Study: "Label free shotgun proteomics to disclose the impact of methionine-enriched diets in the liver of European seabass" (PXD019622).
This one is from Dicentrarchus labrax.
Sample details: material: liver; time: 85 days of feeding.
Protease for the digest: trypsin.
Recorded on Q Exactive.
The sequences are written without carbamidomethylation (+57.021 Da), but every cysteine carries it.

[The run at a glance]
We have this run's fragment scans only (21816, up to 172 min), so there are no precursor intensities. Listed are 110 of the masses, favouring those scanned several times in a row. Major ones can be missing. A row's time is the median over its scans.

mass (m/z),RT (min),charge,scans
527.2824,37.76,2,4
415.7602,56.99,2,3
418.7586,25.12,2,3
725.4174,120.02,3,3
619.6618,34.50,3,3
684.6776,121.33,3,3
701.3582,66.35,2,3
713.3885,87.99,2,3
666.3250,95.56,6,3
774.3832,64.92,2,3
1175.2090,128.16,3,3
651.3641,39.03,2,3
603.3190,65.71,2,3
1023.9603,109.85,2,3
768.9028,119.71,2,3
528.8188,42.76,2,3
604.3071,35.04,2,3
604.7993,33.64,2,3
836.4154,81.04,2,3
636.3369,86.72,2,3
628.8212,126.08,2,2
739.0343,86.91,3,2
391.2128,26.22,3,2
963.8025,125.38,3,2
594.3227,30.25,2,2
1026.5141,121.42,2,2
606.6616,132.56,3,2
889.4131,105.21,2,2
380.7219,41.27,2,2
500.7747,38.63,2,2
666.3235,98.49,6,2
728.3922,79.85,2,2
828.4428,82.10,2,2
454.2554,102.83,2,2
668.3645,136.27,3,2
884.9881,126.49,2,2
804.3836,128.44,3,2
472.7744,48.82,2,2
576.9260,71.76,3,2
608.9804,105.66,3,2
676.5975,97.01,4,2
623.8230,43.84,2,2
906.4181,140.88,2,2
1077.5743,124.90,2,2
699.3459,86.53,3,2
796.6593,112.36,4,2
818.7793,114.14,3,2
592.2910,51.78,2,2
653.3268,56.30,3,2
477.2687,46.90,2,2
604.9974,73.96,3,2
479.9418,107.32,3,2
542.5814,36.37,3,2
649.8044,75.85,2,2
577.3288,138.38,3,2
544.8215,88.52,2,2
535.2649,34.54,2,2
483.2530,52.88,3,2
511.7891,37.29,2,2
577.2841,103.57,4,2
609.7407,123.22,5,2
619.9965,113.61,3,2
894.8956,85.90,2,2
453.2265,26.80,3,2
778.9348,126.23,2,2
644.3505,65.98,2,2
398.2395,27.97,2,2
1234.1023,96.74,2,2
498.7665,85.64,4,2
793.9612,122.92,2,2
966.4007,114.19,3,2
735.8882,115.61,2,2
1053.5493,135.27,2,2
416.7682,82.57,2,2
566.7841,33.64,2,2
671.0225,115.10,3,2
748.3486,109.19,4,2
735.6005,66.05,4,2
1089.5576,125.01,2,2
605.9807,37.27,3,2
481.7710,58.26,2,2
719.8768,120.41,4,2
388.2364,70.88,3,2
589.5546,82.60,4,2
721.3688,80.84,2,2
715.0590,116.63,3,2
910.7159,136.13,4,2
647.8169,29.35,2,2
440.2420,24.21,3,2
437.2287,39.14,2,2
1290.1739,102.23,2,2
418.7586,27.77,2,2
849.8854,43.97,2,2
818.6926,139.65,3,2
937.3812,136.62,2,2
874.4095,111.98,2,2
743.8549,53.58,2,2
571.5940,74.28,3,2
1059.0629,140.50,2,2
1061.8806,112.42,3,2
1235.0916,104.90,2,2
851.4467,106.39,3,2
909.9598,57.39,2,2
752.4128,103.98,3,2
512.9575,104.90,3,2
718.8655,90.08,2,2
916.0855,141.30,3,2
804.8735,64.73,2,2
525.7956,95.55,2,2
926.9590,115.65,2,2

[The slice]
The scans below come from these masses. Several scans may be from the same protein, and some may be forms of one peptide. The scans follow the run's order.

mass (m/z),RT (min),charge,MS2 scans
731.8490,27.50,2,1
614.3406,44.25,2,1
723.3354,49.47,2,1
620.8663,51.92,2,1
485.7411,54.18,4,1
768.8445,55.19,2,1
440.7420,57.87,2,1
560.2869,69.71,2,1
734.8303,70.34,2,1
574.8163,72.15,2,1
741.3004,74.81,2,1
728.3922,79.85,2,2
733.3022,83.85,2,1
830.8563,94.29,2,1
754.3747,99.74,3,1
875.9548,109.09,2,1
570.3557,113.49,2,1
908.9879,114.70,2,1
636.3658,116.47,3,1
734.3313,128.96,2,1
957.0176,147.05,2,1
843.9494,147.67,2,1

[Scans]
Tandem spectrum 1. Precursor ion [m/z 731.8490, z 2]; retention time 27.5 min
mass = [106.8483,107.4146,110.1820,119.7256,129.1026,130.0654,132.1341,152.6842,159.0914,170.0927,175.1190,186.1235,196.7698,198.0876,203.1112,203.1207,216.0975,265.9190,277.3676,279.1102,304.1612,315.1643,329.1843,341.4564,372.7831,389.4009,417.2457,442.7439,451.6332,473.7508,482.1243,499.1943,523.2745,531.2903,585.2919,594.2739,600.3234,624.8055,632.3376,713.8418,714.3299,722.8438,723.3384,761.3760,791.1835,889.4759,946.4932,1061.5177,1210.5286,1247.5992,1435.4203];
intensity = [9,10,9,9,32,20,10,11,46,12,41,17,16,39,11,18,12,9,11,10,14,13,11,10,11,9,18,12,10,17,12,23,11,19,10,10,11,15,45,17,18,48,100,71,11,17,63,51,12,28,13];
Matched peaks: 159.0914: Imm-W, 175.1190: y1, 186.1235: int. GK, 198.0876: b2-H2O, 216.0975: b2, 304.1612: y2, 315.1643: int. GKE, 329.1843: int. TNI, 417.2457: y3, 473.7508: y8++, 499.1943: b4-H2O, 531.2903: y4, 632.3376: y5, 722.8438: precursor-H2O++, 723.3384: precursor-NH3++, 761.3760: y6, 889.4759: y7, 946.4932: y8, 1061.5177: y9, 1247.5992: y10
Suggested sequence: QSWDGKETNIER
Assignment confidence: 0.99
Alternative assignments: none in contention

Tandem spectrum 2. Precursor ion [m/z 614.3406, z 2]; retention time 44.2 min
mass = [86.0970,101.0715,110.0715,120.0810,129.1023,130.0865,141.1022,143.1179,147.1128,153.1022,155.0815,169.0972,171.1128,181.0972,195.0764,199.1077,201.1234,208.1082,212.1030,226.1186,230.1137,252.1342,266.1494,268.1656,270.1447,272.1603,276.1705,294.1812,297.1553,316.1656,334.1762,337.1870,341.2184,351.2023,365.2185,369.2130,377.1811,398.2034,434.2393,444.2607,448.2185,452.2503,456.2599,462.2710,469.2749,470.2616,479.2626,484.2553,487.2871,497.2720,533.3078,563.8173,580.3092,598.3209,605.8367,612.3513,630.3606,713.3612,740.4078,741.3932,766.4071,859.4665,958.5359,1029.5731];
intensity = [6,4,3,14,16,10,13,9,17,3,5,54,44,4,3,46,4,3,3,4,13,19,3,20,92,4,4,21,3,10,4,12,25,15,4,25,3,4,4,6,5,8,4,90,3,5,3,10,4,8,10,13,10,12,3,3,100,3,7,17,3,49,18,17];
Matched peaks: 101.0715: Imm-Q, 120.0810: Imm-F, 129.1023: y1-H2O, 130.0865: y1-NH3, 141.1022: int. PA-CO, 147.1128: y1, 169.0972: int. PA, 171.1128: a2, 181.0972: b2-H2O, 199.1077: b2, 201.1234: int. VT, 212.1030: int. TQ-H2O, 226.1186: int. QP, 230.1137: int. TQ, 252.1342: b3-H2O, 266.1494: int. PAP, 268.1656: int. PAV, 270.1447: b3, 272.1603: int. AVT, 276.1705: y2-H2O, 294.1812: y2, 297.1553: int. QPA, 316.1656: int. PAF, 337.1870: int. PAPA, 341.2184: a4, 351.2023: b4-H2O, 365.2185: y3, 369.2130: b4, 398.2034: int. TQPA, 444.2607: y4-H2O, 452.2503: b5-H2O, 462.2710: y4, 470.2616: b5, 484.2553: int. PAPAF, 497.2720: int. PAVTQ, 533.3078: y5, 563.8173: y11++, 580.3092: b6-H2O, 598.3209: b6, 630.3606: y6, 741.3932: y7-NH3, 766.4071: b8, 859.4665: y8, 958.5359: y9, 1029.5731: y10
Suggested sequence: TPAVTQPAPAFK
Assignment confidence: 0.99
Alternative assignments: none in contention

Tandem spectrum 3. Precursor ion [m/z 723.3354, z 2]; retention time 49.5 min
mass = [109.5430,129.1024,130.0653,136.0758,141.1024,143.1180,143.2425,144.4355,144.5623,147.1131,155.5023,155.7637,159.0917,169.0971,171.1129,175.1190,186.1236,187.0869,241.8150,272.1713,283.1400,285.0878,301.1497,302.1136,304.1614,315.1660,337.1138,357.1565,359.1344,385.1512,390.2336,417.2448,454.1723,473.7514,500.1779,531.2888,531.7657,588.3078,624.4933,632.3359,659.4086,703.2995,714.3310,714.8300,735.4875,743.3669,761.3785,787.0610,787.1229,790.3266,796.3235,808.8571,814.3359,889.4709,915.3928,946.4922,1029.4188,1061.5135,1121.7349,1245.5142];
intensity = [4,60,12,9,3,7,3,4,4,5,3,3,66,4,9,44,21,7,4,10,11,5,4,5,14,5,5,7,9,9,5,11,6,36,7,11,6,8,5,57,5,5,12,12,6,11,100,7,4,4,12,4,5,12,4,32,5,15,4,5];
Relative to scan 1, this peptide measures about 17.03 Da lighter. Recurring here: that scan's y3, y4, y5, y6, y7, y8, y8++ and y9.
Matched peaks: 159.0917: Imm-W, 175.1190: y1, 186.1236: int. GK, 301.1497: int. DGK, 302.1136: int. WD, 304.1614: y2, 315.1660: int. GKE, 357.1565: a3, 359.1344: int. WDG, 385.1512: b3, 417.2448: y3, 473.7514: y8++, 500.1779: b4, 531.2888: y4, 632.3359: y5, 714.3310: precursor-H2O++, 714.8300: precursor-NH3++, 743.3669: y6-H2O, 761.3785: y6, 796.3235: b7-H2O, 814.3359: b7, 889.4709: y7, 946.4922: y8, 1029.4188: b9, 1061.5135: y9
Suggested sequence: [-17.0265]-QSWDGKETNIER
Assignment confidence: 0.99
Alternative assignments: none in contention

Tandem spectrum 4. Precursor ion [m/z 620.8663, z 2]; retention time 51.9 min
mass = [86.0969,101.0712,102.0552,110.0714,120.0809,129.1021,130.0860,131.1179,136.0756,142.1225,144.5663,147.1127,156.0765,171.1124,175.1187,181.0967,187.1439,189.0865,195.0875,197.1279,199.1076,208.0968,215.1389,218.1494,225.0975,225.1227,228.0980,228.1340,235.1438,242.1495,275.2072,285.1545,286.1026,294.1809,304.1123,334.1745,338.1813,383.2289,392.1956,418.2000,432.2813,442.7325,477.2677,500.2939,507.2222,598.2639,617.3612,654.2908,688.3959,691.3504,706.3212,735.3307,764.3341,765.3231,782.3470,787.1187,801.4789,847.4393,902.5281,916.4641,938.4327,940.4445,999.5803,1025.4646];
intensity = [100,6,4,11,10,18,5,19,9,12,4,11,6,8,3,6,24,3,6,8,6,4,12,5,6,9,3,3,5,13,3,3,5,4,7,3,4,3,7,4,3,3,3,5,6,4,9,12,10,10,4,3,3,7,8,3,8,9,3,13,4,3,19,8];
Matched peaks: 86.0969: Imm-L/I, 101.0712: Imm-Q, 129.1021: y1-H2O, 130.0860: y1-NH3, 147.1127: y1, 225.1227: b2-NH3, 242.1495: b2, 383.2289: int. PTLA, 432.2813: y4, 500.2939: y10++, 617.3612: y6, 688.3959: y7, 801.4789: y8, 902.5281: y9, 999.5803: y10
Suggested sequence: LQPTLAGQTALK
Assignment confidence: 0.99
Alternative assignments: none in contention
Likely interfering peptide: HVSPAGAAVGVPLTEEEAK [z=3] - 218.1494: y2, 691.3504: b8, 706.3212: y6, 847.4393: b10, 916.4641: y8

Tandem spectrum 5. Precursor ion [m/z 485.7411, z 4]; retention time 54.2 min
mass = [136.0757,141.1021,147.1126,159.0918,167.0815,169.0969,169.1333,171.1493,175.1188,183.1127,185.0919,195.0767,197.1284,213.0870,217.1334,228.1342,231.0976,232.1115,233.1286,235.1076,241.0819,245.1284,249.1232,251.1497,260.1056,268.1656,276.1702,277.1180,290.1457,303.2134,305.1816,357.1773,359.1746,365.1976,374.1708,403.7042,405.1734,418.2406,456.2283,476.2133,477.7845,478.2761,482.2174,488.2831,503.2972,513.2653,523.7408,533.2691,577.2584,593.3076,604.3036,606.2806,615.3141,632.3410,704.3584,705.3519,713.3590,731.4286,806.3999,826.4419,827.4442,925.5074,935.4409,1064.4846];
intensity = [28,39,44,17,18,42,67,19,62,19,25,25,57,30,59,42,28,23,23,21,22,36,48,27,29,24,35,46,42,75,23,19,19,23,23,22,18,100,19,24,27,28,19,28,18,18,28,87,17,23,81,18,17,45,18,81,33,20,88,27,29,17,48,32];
Matched peaks: 147.1126: y1, 276.1702: b2, 303.2134: y2, 357.1773: int. LNE, 365.1976: b6++, 374.1708: int. EPF, 403.7042: y7++, 418.2406: y3, 503.2972: b4, 523.7408: y9-H2O++, 533.2691: y4, 604.3036: y5, 606.2806: y10++, 615.3141: b5-NH3, 632.3410: b5, 705.3519: y6, 806.3999: y7, 935.4409: y8, 1064.4846: y9
Suggested sequence: FKLNEPFEETTADDRK
Assignment confidence: 0.99
Alternative assignments: none in contention

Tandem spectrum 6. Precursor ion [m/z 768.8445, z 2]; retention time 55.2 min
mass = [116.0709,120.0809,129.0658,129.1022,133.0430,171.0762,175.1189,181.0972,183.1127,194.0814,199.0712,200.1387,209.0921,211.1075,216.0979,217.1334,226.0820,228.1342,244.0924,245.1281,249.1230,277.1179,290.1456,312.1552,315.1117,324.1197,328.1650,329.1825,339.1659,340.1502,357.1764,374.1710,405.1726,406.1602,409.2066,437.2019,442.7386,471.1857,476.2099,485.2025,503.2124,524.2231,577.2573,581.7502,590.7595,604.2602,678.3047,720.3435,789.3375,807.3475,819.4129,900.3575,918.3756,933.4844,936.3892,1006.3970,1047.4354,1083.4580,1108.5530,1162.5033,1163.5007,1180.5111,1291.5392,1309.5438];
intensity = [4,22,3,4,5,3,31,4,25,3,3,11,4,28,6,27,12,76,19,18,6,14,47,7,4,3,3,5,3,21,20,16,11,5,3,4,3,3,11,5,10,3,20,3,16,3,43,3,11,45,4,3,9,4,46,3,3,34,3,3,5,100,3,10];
Matched peaks: 120.0809: Imm-F, 175.1189: y1, 200.1387: a2, 211.1075: b2-NH3, 216.0979: int. NE-CO, 217.1334: int. PF-CO, 226.0820: int. NE-H2O, 228.1342: b2, 244.0924: int. NE, 245.1281: int. PF, 249.1230: int. FE-CO, 277.1179: int. FE, 290.1456: y2, 329.1825: a3, 339.1659: b3-H2O, 340.1502: b3-NH3, 357.1764: b3, 374.1710: int. EPF, 405.1726: y3, 406.1602: int. FEE, 437.2019: b4-NH3, 476.2099: y4, 503.2124: int. EPFE, 577.2573: y5, 581.7502: y10-H2O++, 590.7595: y10++, 604.2602: int. PFEET, 678.3047: y6, 789.3375: y7-H2O, 807.3475: y7, 918.3756: y8-H2O, 936.3892: y8, 1083.4580: y9, 1162.5033: y10-H2O, 1180.5111: y10, 1291.5392: y11-H2O, 1309.5438: y11
Suggested sequence: LNEPFEETTADDR
Assignment confidence: 0.99
Alternative assignments: none in contention

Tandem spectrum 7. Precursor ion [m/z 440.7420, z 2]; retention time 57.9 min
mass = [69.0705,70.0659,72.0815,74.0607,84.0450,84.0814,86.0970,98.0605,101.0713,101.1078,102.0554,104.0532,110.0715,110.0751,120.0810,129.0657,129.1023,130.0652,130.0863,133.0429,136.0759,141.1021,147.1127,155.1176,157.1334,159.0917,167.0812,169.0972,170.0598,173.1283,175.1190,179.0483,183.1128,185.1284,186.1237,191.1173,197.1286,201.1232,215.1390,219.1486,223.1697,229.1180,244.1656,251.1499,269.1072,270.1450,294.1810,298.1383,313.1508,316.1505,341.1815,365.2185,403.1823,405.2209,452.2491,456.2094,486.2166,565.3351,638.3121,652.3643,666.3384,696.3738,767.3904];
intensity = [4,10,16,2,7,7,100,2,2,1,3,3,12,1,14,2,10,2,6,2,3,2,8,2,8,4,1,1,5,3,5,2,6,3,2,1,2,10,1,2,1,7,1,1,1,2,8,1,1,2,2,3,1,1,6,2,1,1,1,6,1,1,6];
Matched peaks: 84.0814: Imm-K-NH3, 86.0970: Imm-L/I, 101.1078: Imm-K, 120.0810: Imm-F, 129.1023: y1-H2O, 130.0863: y1-NH3, 147.1127: y1, 201.1232: a2, 229.1180: b2, 294.1810: y2, 298.1383: b3-H2O, 316.1505: b3, 365.2185: y3, 403.1823: int. DSLS, 452.2491: y4, 565.3351: y5, 652.3643: y6, 767.3904: y7
Suggested sequence: IDSLSAFK
Assignment confidence: 0.99
Alternative assignments: none in contention

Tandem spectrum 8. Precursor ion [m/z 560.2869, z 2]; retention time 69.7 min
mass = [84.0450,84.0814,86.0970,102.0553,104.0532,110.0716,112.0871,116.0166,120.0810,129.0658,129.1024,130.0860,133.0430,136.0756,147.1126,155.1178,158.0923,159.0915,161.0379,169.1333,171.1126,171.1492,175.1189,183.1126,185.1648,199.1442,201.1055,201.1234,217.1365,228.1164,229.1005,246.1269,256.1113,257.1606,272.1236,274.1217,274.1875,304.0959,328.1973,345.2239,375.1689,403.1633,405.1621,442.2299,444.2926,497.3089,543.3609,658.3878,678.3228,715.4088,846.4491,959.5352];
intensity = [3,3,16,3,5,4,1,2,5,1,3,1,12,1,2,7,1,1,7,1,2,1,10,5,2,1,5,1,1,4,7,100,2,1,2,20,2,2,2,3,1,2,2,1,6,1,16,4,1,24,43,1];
Matched peaks: 86.0970: Imm-L/I, 104.0532: Imm-M, 112.0871: Imm-R-NH3, 133.0430: a1, 158.0923: y1-NH3, 171.1126: int. VA, 171.1492: int. VV-CO, 175.1189: y1, 199.1442: int. VV, 246.1269: a2, 256.1113: b2-H2O, 257.1606: y2-NH3, 272.1236: int. GDV, 274.1217: b2, 274.1875: y2, 304.0959: int. MGD, 328.1973: y3-NH3, 345.2239: y3, 403.1633: int. MGDV, 405.1621: b3, 444.2926: y4, 543.3609: y5, 658.3878: y6, 715.4088: y7, 846.4491: y8, 959.5352: y9
Suggested sequence: CIMGDVVAVR
Assignment confidence: 0.99
Alternative assignments: none in contention

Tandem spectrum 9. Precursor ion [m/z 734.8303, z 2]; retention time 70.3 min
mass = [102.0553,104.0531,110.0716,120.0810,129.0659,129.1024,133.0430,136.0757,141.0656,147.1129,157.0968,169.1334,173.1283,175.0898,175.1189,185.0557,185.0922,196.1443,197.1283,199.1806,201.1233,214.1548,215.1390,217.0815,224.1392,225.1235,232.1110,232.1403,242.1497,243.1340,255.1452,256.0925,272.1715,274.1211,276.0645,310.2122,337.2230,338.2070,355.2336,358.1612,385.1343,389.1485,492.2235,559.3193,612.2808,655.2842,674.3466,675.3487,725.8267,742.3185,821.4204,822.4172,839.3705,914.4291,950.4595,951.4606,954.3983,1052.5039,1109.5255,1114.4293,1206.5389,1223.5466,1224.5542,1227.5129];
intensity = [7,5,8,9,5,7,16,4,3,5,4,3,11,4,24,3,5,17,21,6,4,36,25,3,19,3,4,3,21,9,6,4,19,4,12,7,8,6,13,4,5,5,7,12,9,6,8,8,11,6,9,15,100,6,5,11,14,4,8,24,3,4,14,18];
Matched peaks: 104.0531: Imm-M, 133.0430: Imm-C(cam), 136.0757: Imm-Y, 157.0968: int. PS-CO, 175.1189: y1, 185.0922: int. PS, 214.1548: a2, 224.1392: b2-H2O, 225.1235: b2-NH3, 242.1497: b2, 274.1211: int. IC, 276.0645: int. CD, 337.2230: b3-H2O, 338.2070: b3-NH3, 355.2336: b3, 389.1485: int. ICD, 492.2235: y4, 612.2808: b5-H2O, 655.2842: y5, 725.8267: precursor-H2O++, 742.3185: y6, 839.3705: y7, 954.3983: y8, 1114.4293: y9, 1227.5129: y10
Suggested sequence: QLICDPSYAMDR
Assignment confidence: 0.99
Alternative assignments: none in contention

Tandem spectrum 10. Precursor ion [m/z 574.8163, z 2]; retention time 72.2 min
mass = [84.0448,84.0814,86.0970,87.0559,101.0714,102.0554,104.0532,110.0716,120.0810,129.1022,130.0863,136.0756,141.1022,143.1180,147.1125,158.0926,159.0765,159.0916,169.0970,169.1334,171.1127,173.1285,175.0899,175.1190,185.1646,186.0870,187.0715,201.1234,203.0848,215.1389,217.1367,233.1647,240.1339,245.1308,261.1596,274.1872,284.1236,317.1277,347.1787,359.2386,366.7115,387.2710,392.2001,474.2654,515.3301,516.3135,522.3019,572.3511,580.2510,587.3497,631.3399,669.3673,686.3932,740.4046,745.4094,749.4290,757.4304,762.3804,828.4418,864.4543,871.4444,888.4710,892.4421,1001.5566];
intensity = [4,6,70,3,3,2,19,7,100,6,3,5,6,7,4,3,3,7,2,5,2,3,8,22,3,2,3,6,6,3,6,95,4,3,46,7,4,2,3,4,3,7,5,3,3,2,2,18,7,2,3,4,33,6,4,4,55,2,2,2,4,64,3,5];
Matched peaks: 84.0448: Imm-Q-NH3, 86.0970: Imm-L/I, 87.0559: Imm-N, 101.0714: Imm-Q, 104.0532: Imm-M, 120.0810: Imm-F, 158.0926: y1-NH3, 175.0899: int. MA-CO, 175.1190: y1, 186.0870: int. AN, 203.0848: int. MA, 217.1367: int. LM-CO, 233.1647: a2, 245.1308: int. LM, 261.1596: b2, 274.1872: y2, 317.1277: int. MAN, 387.2710: y3, 392.2001: b3, 515.3301: y4, 572.3511: y5, 669.3673: y6-NH3, 686.3932: y6, 740.4046: y7-NH3, 757.4304: y7, 871.4444: y8-NH3, 888.4710: y8, 1001.5566: y9
Suggested sequence: FLMANGQLVR
Assignment confidence: 0.99
Alternative assignments: none in contention

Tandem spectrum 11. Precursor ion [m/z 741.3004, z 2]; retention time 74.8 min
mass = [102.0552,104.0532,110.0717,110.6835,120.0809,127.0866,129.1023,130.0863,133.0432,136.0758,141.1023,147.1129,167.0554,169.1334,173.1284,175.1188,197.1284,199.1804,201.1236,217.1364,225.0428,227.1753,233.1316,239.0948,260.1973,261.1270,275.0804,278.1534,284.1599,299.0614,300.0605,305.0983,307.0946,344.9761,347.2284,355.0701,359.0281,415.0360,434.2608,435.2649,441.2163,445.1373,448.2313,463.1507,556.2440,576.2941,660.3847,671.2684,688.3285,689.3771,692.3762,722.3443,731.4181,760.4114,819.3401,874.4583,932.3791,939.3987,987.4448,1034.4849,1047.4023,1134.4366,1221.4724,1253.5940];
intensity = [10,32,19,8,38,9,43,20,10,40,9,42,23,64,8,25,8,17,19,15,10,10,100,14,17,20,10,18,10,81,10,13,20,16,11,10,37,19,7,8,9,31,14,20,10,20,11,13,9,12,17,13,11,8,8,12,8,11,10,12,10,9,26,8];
Matched peaks: 104.0532: Imm-M, 120.0809: Imm-F, 129.1023: y1-H2O, 130.0863: y1-NH3, 136.0758: Imm-Y, 147.1129: y1, 197.1284: b2-CH4SO, 233.1316: a2, 261.1270: b2, 278.1534: y2, 284.1599: b3-CH4SO, 441.2163: y3, 556.2440: y4, 671.2684: y5, 932.3791: y7, 1047.4023: y8, 1134.4366: y9, 1221.4724: y10
Suggested sequence: M[+15.9949]ISSDNFDDYMK
Assignment confidence: 0.99
Alternative assignments: none in contention

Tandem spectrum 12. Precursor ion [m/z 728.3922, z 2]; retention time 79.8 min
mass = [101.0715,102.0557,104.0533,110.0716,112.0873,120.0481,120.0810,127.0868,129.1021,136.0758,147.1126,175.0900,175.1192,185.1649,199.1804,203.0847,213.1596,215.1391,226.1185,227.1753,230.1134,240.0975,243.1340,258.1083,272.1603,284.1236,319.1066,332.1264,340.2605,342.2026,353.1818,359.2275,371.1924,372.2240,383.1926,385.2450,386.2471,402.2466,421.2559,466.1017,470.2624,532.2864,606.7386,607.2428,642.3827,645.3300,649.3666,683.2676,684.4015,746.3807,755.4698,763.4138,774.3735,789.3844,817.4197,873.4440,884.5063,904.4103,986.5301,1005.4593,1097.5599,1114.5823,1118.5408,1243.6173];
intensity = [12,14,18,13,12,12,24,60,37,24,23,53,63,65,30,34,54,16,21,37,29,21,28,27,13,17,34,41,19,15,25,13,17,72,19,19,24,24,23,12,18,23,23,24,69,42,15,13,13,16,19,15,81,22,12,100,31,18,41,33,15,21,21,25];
Matched peaks: 101.0715: Imm-Q, 102.0557: Imm-E, 112.0873: Imm-R-NH3, 175.1192: y1, 185.1649: a2, 213.1596: b2, 240.0975: int. EAG-H2O, 258.1083: int. EAG, 342.2026: b3, 353.1818: int. LEQ-H2O, 371.1924: int. LEQ, 402.2466: y4, 470.2624: b4, 645.3300: y6, 774.3735: y7, 873.4440: y8, 986.5301: y9, 1097.5599: y10-NH3, 1114.5823: y10, 1243.6173: y11
Suggested sequence: VLEQLVENEAGVR
Assignment confidence: 0.99
Alternative assignments: none in contention

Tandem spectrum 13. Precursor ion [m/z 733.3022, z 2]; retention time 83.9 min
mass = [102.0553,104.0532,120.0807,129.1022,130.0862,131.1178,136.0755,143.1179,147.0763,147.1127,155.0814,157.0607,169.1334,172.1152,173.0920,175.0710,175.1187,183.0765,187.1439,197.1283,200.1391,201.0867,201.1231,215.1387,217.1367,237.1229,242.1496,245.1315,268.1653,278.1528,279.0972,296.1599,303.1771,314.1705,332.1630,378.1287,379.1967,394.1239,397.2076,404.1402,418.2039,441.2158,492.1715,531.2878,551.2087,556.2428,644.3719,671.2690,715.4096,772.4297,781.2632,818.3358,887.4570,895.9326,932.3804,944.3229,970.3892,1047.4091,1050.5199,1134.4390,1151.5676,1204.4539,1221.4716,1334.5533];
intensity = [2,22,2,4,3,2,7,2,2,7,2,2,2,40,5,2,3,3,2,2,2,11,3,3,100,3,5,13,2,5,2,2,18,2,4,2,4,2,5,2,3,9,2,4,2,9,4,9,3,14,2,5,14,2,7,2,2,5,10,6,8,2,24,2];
Compared with scan 11, the neutral mass is about 16.00 Da lighter. The peaks in common include scan 11's y2, y3, y4, y5, y7, y8, y9 and y10. Moved by the same mass: scan 11's b2 to 245.1315.
Matched peaks: 104.0532: Imm-M, 120.0807: Imm-F, 129.1022: y1-H2O, 130.0862: y1-NH3, 136.0755: Imm-Y, 147.0763: int. SS-CO, 147.1127: y1, 157.0607: int. SS-H2O, 175.0710: int. SS, 201.1231: int. IS, 217.1367: a2, 245.1315: b2, 278.1528: y2, 279.0972: int. DY, 332.1630: b3, 378.1287: int. FDD, 394.1239: int. DDY, 404.1402: int. SSDN, 441.2158: y3, 492.1715: int. DNFD, 556.2428: y4, 671.2690: y5, 818.3358: y6, 932.3804: y7, 1047.4091: y8, 1134.4390: y9, 1204.4539: y10-NH3, 1221.4716: y10, 1334.5533: y11
Suggested sequence: MISSDNFDDYMK
Assignment confidence: 0.99
Alternative assignments: none in contention
Likely interfering peptide: EALTYDGALLDQR [z=2] - 175.1187: y1, 201.0867: b2, 303.1771: y2, 314.1705: b3, 418.2039: y3, 531.2878: y4, 644.3719: y5, 715.4096: y6, 772.4297: y7, 887.4570: y8, 1050.5199: y9, 1151.5676: y10

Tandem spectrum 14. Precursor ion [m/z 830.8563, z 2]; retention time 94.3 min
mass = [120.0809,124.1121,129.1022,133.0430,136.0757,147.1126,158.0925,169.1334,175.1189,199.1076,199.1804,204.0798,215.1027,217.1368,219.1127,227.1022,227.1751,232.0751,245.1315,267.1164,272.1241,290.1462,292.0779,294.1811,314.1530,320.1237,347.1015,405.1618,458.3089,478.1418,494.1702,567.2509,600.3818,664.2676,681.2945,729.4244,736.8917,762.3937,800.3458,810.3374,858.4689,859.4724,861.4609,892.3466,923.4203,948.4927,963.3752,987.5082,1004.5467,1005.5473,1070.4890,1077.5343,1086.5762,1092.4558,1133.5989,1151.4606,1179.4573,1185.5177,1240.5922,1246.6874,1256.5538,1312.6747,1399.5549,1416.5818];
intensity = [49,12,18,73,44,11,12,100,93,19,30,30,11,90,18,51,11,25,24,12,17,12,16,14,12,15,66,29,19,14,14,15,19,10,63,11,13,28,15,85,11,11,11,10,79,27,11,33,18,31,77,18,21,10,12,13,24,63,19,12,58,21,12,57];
Matched peaks: 120.0809: Imm-F, 133.0430: Imm-C(cam), 136.0757: Imm-Y, 158.0925: y1-NH3, 175.1189: y1, 204.0798: int. CA-CO, 217.1368: a2, 232.0751: int. CA, 245.1315: b2, 290.1462: y2, 292.0779: int. MC, 347.1015: int. CAD, 405.1618: b3, 478.1418: int. MCAD, 494.1702: int. CADF, 567.2509: y4, 664.2676: y5-NH3, 681.2945: y5, 810.3374: y6, 923.4203: y7, 1070.4890: y8, 1185.5177: y9, 1256.5538: y10, 1399.5549: y11-NH3, 1416.5818: y11
Suggested sequence: IMCADFLENNYDR
Assignment confidence: 0.99
Alternative assignments: none in contention

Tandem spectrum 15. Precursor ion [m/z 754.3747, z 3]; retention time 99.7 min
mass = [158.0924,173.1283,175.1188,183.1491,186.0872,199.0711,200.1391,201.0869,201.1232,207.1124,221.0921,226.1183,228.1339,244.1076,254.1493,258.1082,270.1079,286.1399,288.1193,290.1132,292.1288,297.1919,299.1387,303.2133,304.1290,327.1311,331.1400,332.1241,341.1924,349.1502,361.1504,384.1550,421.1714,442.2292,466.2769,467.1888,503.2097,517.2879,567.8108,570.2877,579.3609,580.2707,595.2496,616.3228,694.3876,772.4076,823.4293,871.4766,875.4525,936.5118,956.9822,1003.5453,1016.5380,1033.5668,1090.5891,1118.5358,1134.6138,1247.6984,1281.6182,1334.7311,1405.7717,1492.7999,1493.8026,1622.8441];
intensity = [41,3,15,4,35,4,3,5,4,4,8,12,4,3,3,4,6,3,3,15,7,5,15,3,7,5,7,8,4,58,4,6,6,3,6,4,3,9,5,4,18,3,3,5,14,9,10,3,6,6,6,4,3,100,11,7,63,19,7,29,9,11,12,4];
Matched peaks: 158.0924: a2, 173.1283: int. SI-CO, 175.1188: y1, 186.0872: b2, 201.0869: int. AE, 201.1232: int. SI, 221.0921: int. YG, 258.1082: int. GAE, 270.1079: int. AES-H2O, 288.1193: int. AES, 292.1288: int. YGA, 299.1387: int. YY-CO, 303.2133: y2, 327.1311: int. YY, 331.1400: b3-H2O, 332.1241: b3-NH3, 349.1502: b3, 384.1550: int. YYG, 421.1714: int. YGAE, 466.2769: y3, 517.2879: y8++, 567.8108: y9++, 579.3609: y4, 694.3876: y5, 823.4293: y6, 875.4525: y16++, 936.5118: y7, 956.9822: y17++, 1016.5380: y8-NH3, 1033.5668: y8, 1134.6138: y9, 1247.6984: y10, 1334.7311: y11, 1405.7717: y12, 1492.7999: y13, 1493.8026: y13 13C
Suggested sequence: NAYYGAESASITPLEDLYKR
Assignment confidence: 0.99
Alternative assignments: none in contention
Likely interfering peptide: GPAVGIDLGTTYSCVGVFQHGK [z=3] - 226.1183: b3, 341.1924: y3, 616.3228: y5, 772.4076: y7, 871.4766: y8, 1118.5358: y10

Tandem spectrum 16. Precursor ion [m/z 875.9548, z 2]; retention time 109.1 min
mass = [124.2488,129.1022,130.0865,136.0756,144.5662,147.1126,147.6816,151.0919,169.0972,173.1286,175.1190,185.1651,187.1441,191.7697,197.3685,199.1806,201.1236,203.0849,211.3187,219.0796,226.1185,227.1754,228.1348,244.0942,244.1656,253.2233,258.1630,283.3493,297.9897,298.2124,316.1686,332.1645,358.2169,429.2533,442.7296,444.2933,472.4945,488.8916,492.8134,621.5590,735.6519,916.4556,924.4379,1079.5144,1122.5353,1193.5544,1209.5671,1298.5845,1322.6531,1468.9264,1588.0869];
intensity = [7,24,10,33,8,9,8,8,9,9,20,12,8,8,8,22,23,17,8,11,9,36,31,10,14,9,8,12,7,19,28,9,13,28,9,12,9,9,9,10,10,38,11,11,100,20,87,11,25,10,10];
Matched peaks: 136.0756: Imm-Y, 173.1286: int. LS-CO, 175.1190: y1, 199.1806: a2, 201.1236: int. LS, 203.0849: int. MA, 227.1754: b2, 316.1686: int. LMA, 358.2169: b3, 429.2533: b4, 924.4379: y7, 1122.5353: y9, 1209.5671: y10, 1322.6531: y11
Suggested sequence: ILMALSPTCLAQNYR
Assignment confidence: 0.99
Alternative assignments: none in contention

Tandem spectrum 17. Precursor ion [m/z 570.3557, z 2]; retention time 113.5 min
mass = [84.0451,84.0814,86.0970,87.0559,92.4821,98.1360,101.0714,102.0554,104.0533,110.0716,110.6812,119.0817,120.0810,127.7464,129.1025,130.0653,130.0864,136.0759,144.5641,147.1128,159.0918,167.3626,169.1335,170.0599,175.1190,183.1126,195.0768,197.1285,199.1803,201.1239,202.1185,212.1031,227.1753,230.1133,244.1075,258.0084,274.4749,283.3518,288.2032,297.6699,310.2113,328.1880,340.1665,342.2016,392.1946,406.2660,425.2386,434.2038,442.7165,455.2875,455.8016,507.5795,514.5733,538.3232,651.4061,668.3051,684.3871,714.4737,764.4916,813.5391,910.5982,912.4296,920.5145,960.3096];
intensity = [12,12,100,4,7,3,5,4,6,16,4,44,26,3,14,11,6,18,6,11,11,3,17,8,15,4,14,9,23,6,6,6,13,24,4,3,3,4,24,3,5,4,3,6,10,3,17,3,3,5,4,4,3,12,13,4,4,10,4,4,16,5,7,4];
Matched peaks: 84.0451: Imm-Q-NH3, 84.0814: Imm-K-NH3, 86.0970: Imm-L/I, 101.0714: Imm-Q, 129.1025: y1-H2O, 130.0864: y1-NH3, 147.1128: y1, 202.1185: a2, 212.1031: b2-H2O, 230.1133: b2, 310.2113: int. PVL, 328.1880: int. VLD, 342.2016: int. LDI, 425.2386: int. PVLD, 455.2875: int. LDIL, 455.8016: y8++, 538.3232: int. PVLDI, 651.4061: int. PVLDIL, 714.4737: y6, 813.5391: y7, 910.5982: y8
Suggested sequence: TQPVLDILLK
Assignment confidence: 0.90
Alternative assignments: none in contention

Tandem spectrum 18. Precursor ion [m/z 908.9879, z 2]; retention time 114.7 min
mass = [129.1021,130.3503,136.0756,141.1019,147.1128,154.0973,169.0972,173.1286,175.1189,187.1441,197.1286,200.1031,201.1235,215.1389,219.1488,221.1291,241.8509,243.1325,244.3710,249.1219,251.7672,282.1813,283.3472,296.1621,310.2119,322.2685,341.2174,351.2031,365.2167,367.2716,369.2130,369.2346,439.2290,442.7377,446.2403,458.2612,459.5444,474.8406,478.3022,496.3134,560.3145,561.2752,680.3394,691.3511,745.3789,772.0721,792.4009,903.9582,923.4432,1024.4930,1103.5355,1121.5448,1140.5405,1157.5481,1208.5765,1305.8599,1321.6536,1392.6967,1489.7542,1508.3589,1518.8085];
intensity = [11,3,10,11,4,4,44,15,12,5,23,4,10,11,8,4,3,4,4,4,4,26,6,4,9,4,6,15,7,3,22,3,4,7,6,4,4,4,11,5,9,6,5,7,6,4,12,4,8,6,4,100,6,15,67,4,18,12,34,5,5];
Matched peaks: 141.1019: int. PA-CO, 169.0972: int. PA, 173.1286: int. LS-CO, 175.1189: y1, 187.1441: a2, 197.1286: b2-H2O, 201.1235: int. LS, 215.1389: b2, 282.1813: int. LPA, 310.2119: b3-H2O, 369.2130: int. PALS, 478.3022: b5-H2O, 496.3134: b5, 560.3145: y5, 561.2752: y10++, 691.3511: y6, 745.3789: y14++, 792.4009: y7, 923.4432: y8, 1024.4930: y9, 1103.5355: y10-H2O, 1121.5448: y10, 1208.5765: y11, 1321.6536: y12, 1392.6967: y13, 1489.7542: y14
Suggested sequence: ITLPALSPTMTMGTVQR
Assignment confidence: 0.99
Alternative assignments: none in contention

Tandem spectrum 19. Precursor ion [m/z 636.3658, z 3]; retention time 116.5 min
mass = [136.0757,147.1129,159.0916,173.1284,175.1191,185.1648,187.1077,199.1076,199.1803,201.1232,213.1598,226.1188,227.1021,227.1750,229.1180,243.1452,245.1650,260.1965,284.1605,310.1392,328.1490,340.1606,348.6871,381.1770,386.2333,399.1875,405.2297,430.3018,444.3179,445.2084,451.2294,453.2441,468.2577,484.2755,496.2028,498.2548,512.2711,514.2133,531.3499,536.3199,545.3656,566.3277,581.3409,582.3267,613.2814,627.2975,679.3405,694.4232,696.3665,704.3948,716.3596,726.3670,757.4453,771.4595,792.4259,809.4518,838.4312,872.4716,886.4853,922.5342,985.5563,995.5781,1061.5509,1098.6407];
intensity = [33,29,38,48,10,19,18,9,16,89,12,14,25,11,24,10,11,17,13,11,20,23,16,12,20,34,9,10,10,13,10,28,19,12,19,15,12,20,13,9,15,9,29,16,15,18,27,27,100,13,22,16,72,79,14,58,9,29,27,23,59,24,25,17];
Matched peaks: 147.1129: y1, 185.1648: int. LV-CO, 199.1076: int. PE-CO, 199.1803: int. LL-CO, 201.1232: a2, 213.1598: int. LV, 226.1188: int. PQ, 227.1021: int. PE, 227.1750: int. LL, 229.1180: b2, 260.1965: y2, 310.1392: int. PET-H2O, 328.1490: int. PET, 340.1606: int. PQN, 348.6871: b6++, 386.2333: y7++, 399.1875: int. PETA, 405.2297: b7++, 444.3179: y4, 453.2441: int. PQNL, 468.2577: int. KPQN, 484.2755: y9-H2O++, 512.2711: int. PETAI, 545.3656: y5, 566.3277: int. PQNLL, 582.3267: b5, 679.3405: b6-NH3, 696.3665: b6, 771.4595: y7, 792.4259: b7-NH3, 809.4518: b7, 872.4716: b16-NH3++, 886.4853: y8, 922.5342: b8, 985.5563: y9, 1098.6407: y10
Suggested sequence: DIKPQNLLVDPETAILK
Assignment confidence: 0.85
Alternative assignments: DIKPQNLLLDPETAVLK (confidence 0.10)
The fragments do not clearly separate these candidates.

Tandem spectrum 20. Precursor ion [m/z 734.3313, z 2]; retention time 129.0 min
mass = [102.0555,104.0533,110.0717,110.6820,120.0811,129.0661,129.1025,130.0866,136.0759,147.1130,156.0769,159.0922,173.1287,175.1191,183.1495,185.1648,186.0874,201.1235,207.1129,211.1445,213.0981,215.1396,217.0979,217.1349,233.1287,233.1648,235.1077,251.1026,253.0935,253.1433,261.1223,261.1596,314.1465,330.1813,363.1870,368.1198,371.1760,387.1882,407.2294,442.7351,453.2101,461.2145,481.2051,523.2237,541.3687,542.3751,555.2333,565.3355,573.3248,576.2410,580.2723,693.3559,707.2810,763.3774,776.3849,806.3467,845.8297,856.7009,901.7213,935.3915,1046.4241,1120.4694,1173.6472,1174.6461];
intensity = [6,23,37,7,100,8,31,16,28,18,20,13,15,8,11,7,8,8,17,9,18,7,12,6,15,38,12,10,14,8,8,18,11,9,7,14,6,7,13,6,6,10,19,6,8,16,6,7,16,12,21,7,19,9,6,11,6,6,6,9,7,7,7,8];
Matched peaks: 102.0555: Imm-E, 104.0533: Imm-M, 110.0717: Imm-H, 120.0811: Imm-F, 156.0769: y1, 207.1129: a2, 213.0981: y2, 217.0979: b2-H2O, 235.1077: b2, 314.1465: y3, 330.1813: b3-H2O, 461.2145: y4, 523.2237: y9-H2O++, 576.2410: y5, 707.2810: y6, 806.3467: y7, 935.3915: y8, 1046.4241: y9-NH3, 1120.4694: y10
Suggested sequence: FSLGQEVMDFTGH
Assignment confidence: 0.99
Alternative assignments: none in contention

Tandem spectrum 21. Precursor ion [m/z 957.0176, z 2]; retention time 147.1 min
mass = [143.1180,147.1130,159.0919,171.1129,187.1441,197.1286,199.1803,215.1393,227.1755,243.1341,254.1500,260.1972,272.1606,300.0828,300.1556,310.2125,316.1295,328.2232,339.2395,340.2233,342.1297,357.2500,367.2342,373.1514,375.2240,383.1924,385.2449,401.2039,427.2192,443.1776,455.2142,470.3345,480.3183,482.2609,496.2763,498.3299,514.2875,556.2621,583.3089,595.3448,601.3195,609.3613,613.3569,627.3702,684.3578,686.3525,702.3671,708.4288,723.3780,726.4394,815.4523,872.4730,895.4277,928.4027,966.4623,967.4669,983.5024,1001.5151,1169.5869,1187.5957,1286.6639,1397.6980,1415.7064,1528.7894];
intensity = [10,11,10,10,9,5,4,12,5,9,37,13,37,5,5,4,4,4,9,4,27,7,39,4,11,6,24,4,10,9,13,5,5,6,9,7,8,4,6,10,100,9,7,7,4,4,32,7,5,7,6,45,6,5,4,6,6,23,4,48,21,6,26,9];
Matched peaks: 143.1180: a2, 147.1130: y1, 159.0919: Imm-W, 171.1129: b2, 187.1441: int. LT-CO, 197.1286: int. LT-H2O, 199.1803: int. LI-CO, 215.1393: int. LT, 227.1755: int. LI, 243.1341: int. IE, 254.1500: b3-H2O, 260.1972: y2, 272.1606: b3, 300.1556: int. EGL, 310.2125: int. LTL-H2O, 316.1295: int. WE, 328.2232: int. LTL, 342.1297: int. PED, 357.2500: a4, 367.2342: b4-H2O, 373.1514: int. WEG, 375.2240: y3, 385.2449: b4, 401.2039: int. EGLT, 443.1776: int. TPED, 455.2142: int. PEDI, 470.3345: a5, 480.3183: b5-H2O, 498.3299: b5, 583.3089: y5-H2O, 601.3195: y5, 609.3613: b6-H2O, 627.3702: b6, 684.3578: y6-H2O, 702.3671: y6, 708.4288: b7-H2O, 726.4394: b7, 815.4523: y7, 872.4730: y8, 983.5024: y9-H2O, 1001.5151: y9, 1169.5869: y10-H2O, 1187.5957: y10, 1286.6639: y11, 1397.6980: y12-H2O, 1415.7064: y12, 1528.7894: y13
Suggested sequence: GLTLIEVWEGLTPEDIK
Assignment confidence: 0.99
Alternative assignments: none in contention

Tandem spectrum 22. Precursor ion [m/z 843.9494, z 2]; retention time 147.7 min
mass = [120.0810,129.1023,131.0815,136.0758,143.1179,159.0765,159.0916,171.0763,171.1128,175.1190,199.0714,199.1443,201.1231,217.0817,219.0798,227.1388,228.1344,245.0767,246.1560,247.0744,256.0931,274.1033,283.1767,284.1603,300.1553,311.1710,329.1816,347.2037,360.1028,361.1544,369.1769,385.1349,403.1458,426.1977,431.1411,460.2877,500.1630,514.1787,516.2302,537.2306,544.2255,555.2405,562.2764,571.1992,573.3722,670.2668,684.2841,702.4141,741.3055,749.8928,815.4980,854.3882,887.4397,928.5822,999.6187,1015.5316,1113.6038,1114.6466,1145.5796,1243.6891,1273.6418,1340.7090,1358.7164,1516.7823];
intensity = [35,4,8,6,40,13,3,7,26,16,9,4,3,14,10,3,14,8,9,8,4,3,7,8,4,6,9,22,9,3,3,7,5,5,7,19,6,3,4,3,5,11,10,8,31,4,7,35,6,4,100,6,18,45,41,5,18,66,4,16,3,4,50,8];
Matched peaks: nothing assigned
Suggested sequence: unassigned

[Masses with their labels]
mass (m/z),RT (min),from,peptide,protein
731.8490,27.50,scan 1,QSWDGKETNIER,Cellular retinoic acid-binding protein 1 (A0A8C4HPY6)
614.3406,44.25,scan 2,TPAVTQPAPAFK,"Thioredoxin-dependent peroxide reductase, mitochondrial (A0A8C4GLM6)"
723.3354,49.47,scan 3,[-17.0265]-QSWDGKETNIER,Cellular retinoic acid-binding protein 1 (A0A8C4HPY6)
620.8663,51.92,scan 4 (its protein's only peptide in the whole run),LQPTLAGQTALK,mms19 (rests on one peptide)
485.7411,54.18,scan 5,FKLNEPFEETTADDRK,Cellular retinoic acid-binding protein 1 (A0A8C4HPY6)
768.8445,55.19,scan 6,LNEPFEETTADDR,Cellular retinoic acid-binding protein 1 (A0A8C4HPY6)
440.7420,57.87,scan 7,IDSLSAFK,Collagen alpha-2(VI) chain (A0A8C4IHD7)
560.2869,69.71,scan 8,CIMGDVVAVR,Cellular retinoic acid-binding protein 1 (A0A8C4HPY6)
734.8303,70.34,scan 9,QLICDPSYAMDR,Rab GDP dissociation inhibitor (A0A8C4NUK5)
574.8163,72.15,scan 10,FLMANGQLVR,Rab GDP dissociation inhibitor (A0A8C4NUK5)
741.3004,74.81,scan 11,M[+15.9949]ISSDNFDDYMK,Cellular retinoic acid-binding protein 1 (A0A8C4HPY6)
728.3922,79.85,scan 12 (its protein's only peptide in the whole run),VLEQLVENEAGVR,IRF3 (rests on one peptide)
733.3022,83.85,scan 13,MISSDNFDDYMK,Cellular retinoic acid-binding protein 1 (A0A8C4HPY6)
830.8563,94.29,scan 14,IMCADFLENNYDR,a variant or close relative of cab39
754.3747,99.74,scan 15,NAYYGAESASITPLEDLYKR,Rab GDP dissociation inhibitor (A0A8C4NUK5)
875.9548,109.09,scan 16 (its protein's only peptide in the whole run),ILMALSPTCLAQNYR,26S proteasome non-ATPase regulatory subunit 5 (A0A8C4DE72) (rests on one peptide)
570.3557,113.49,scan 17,TQPVLDILLK,a variant or close relative of cab39
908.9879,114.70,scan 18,ITLPALSPTMTMGTVQR,dlat
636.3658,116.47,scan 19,DIKPQNLLVDPETAILK,[tau protein] kinase (A0A8C4DAT8)
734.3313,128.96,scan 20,FSLGQEVMDFTGH,Rab GDP dissociation inhibitor (A0A8C4NUK5)
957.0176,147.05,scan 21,GLTLIEVWEGLTPEDIK,oxct1a
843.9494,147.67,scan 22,no label,-

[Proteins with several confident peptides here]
- Scans 1, 3, 5, 6, 8, 11 and 13: 5 peptides of Cellular retinoic acid-binding protein 1 (A0A8C4HPY6). These scans cover residues 85-96, 140-155, 171-182 and 193-202 of its 208 residues.
- Scans 9, 10, 15 and 20: 4 peptides of Rab GDP dissociation inhibitor (A0A8C4NUK5). These scans cover residues 34-53, 78-87, 173-185 and 277-288 of its 446 residues.
- Scans 14 and 17: 2 peptides of Calcium-binding protein 39 (cab39, A0A8C4HWN2) or of its close relatives.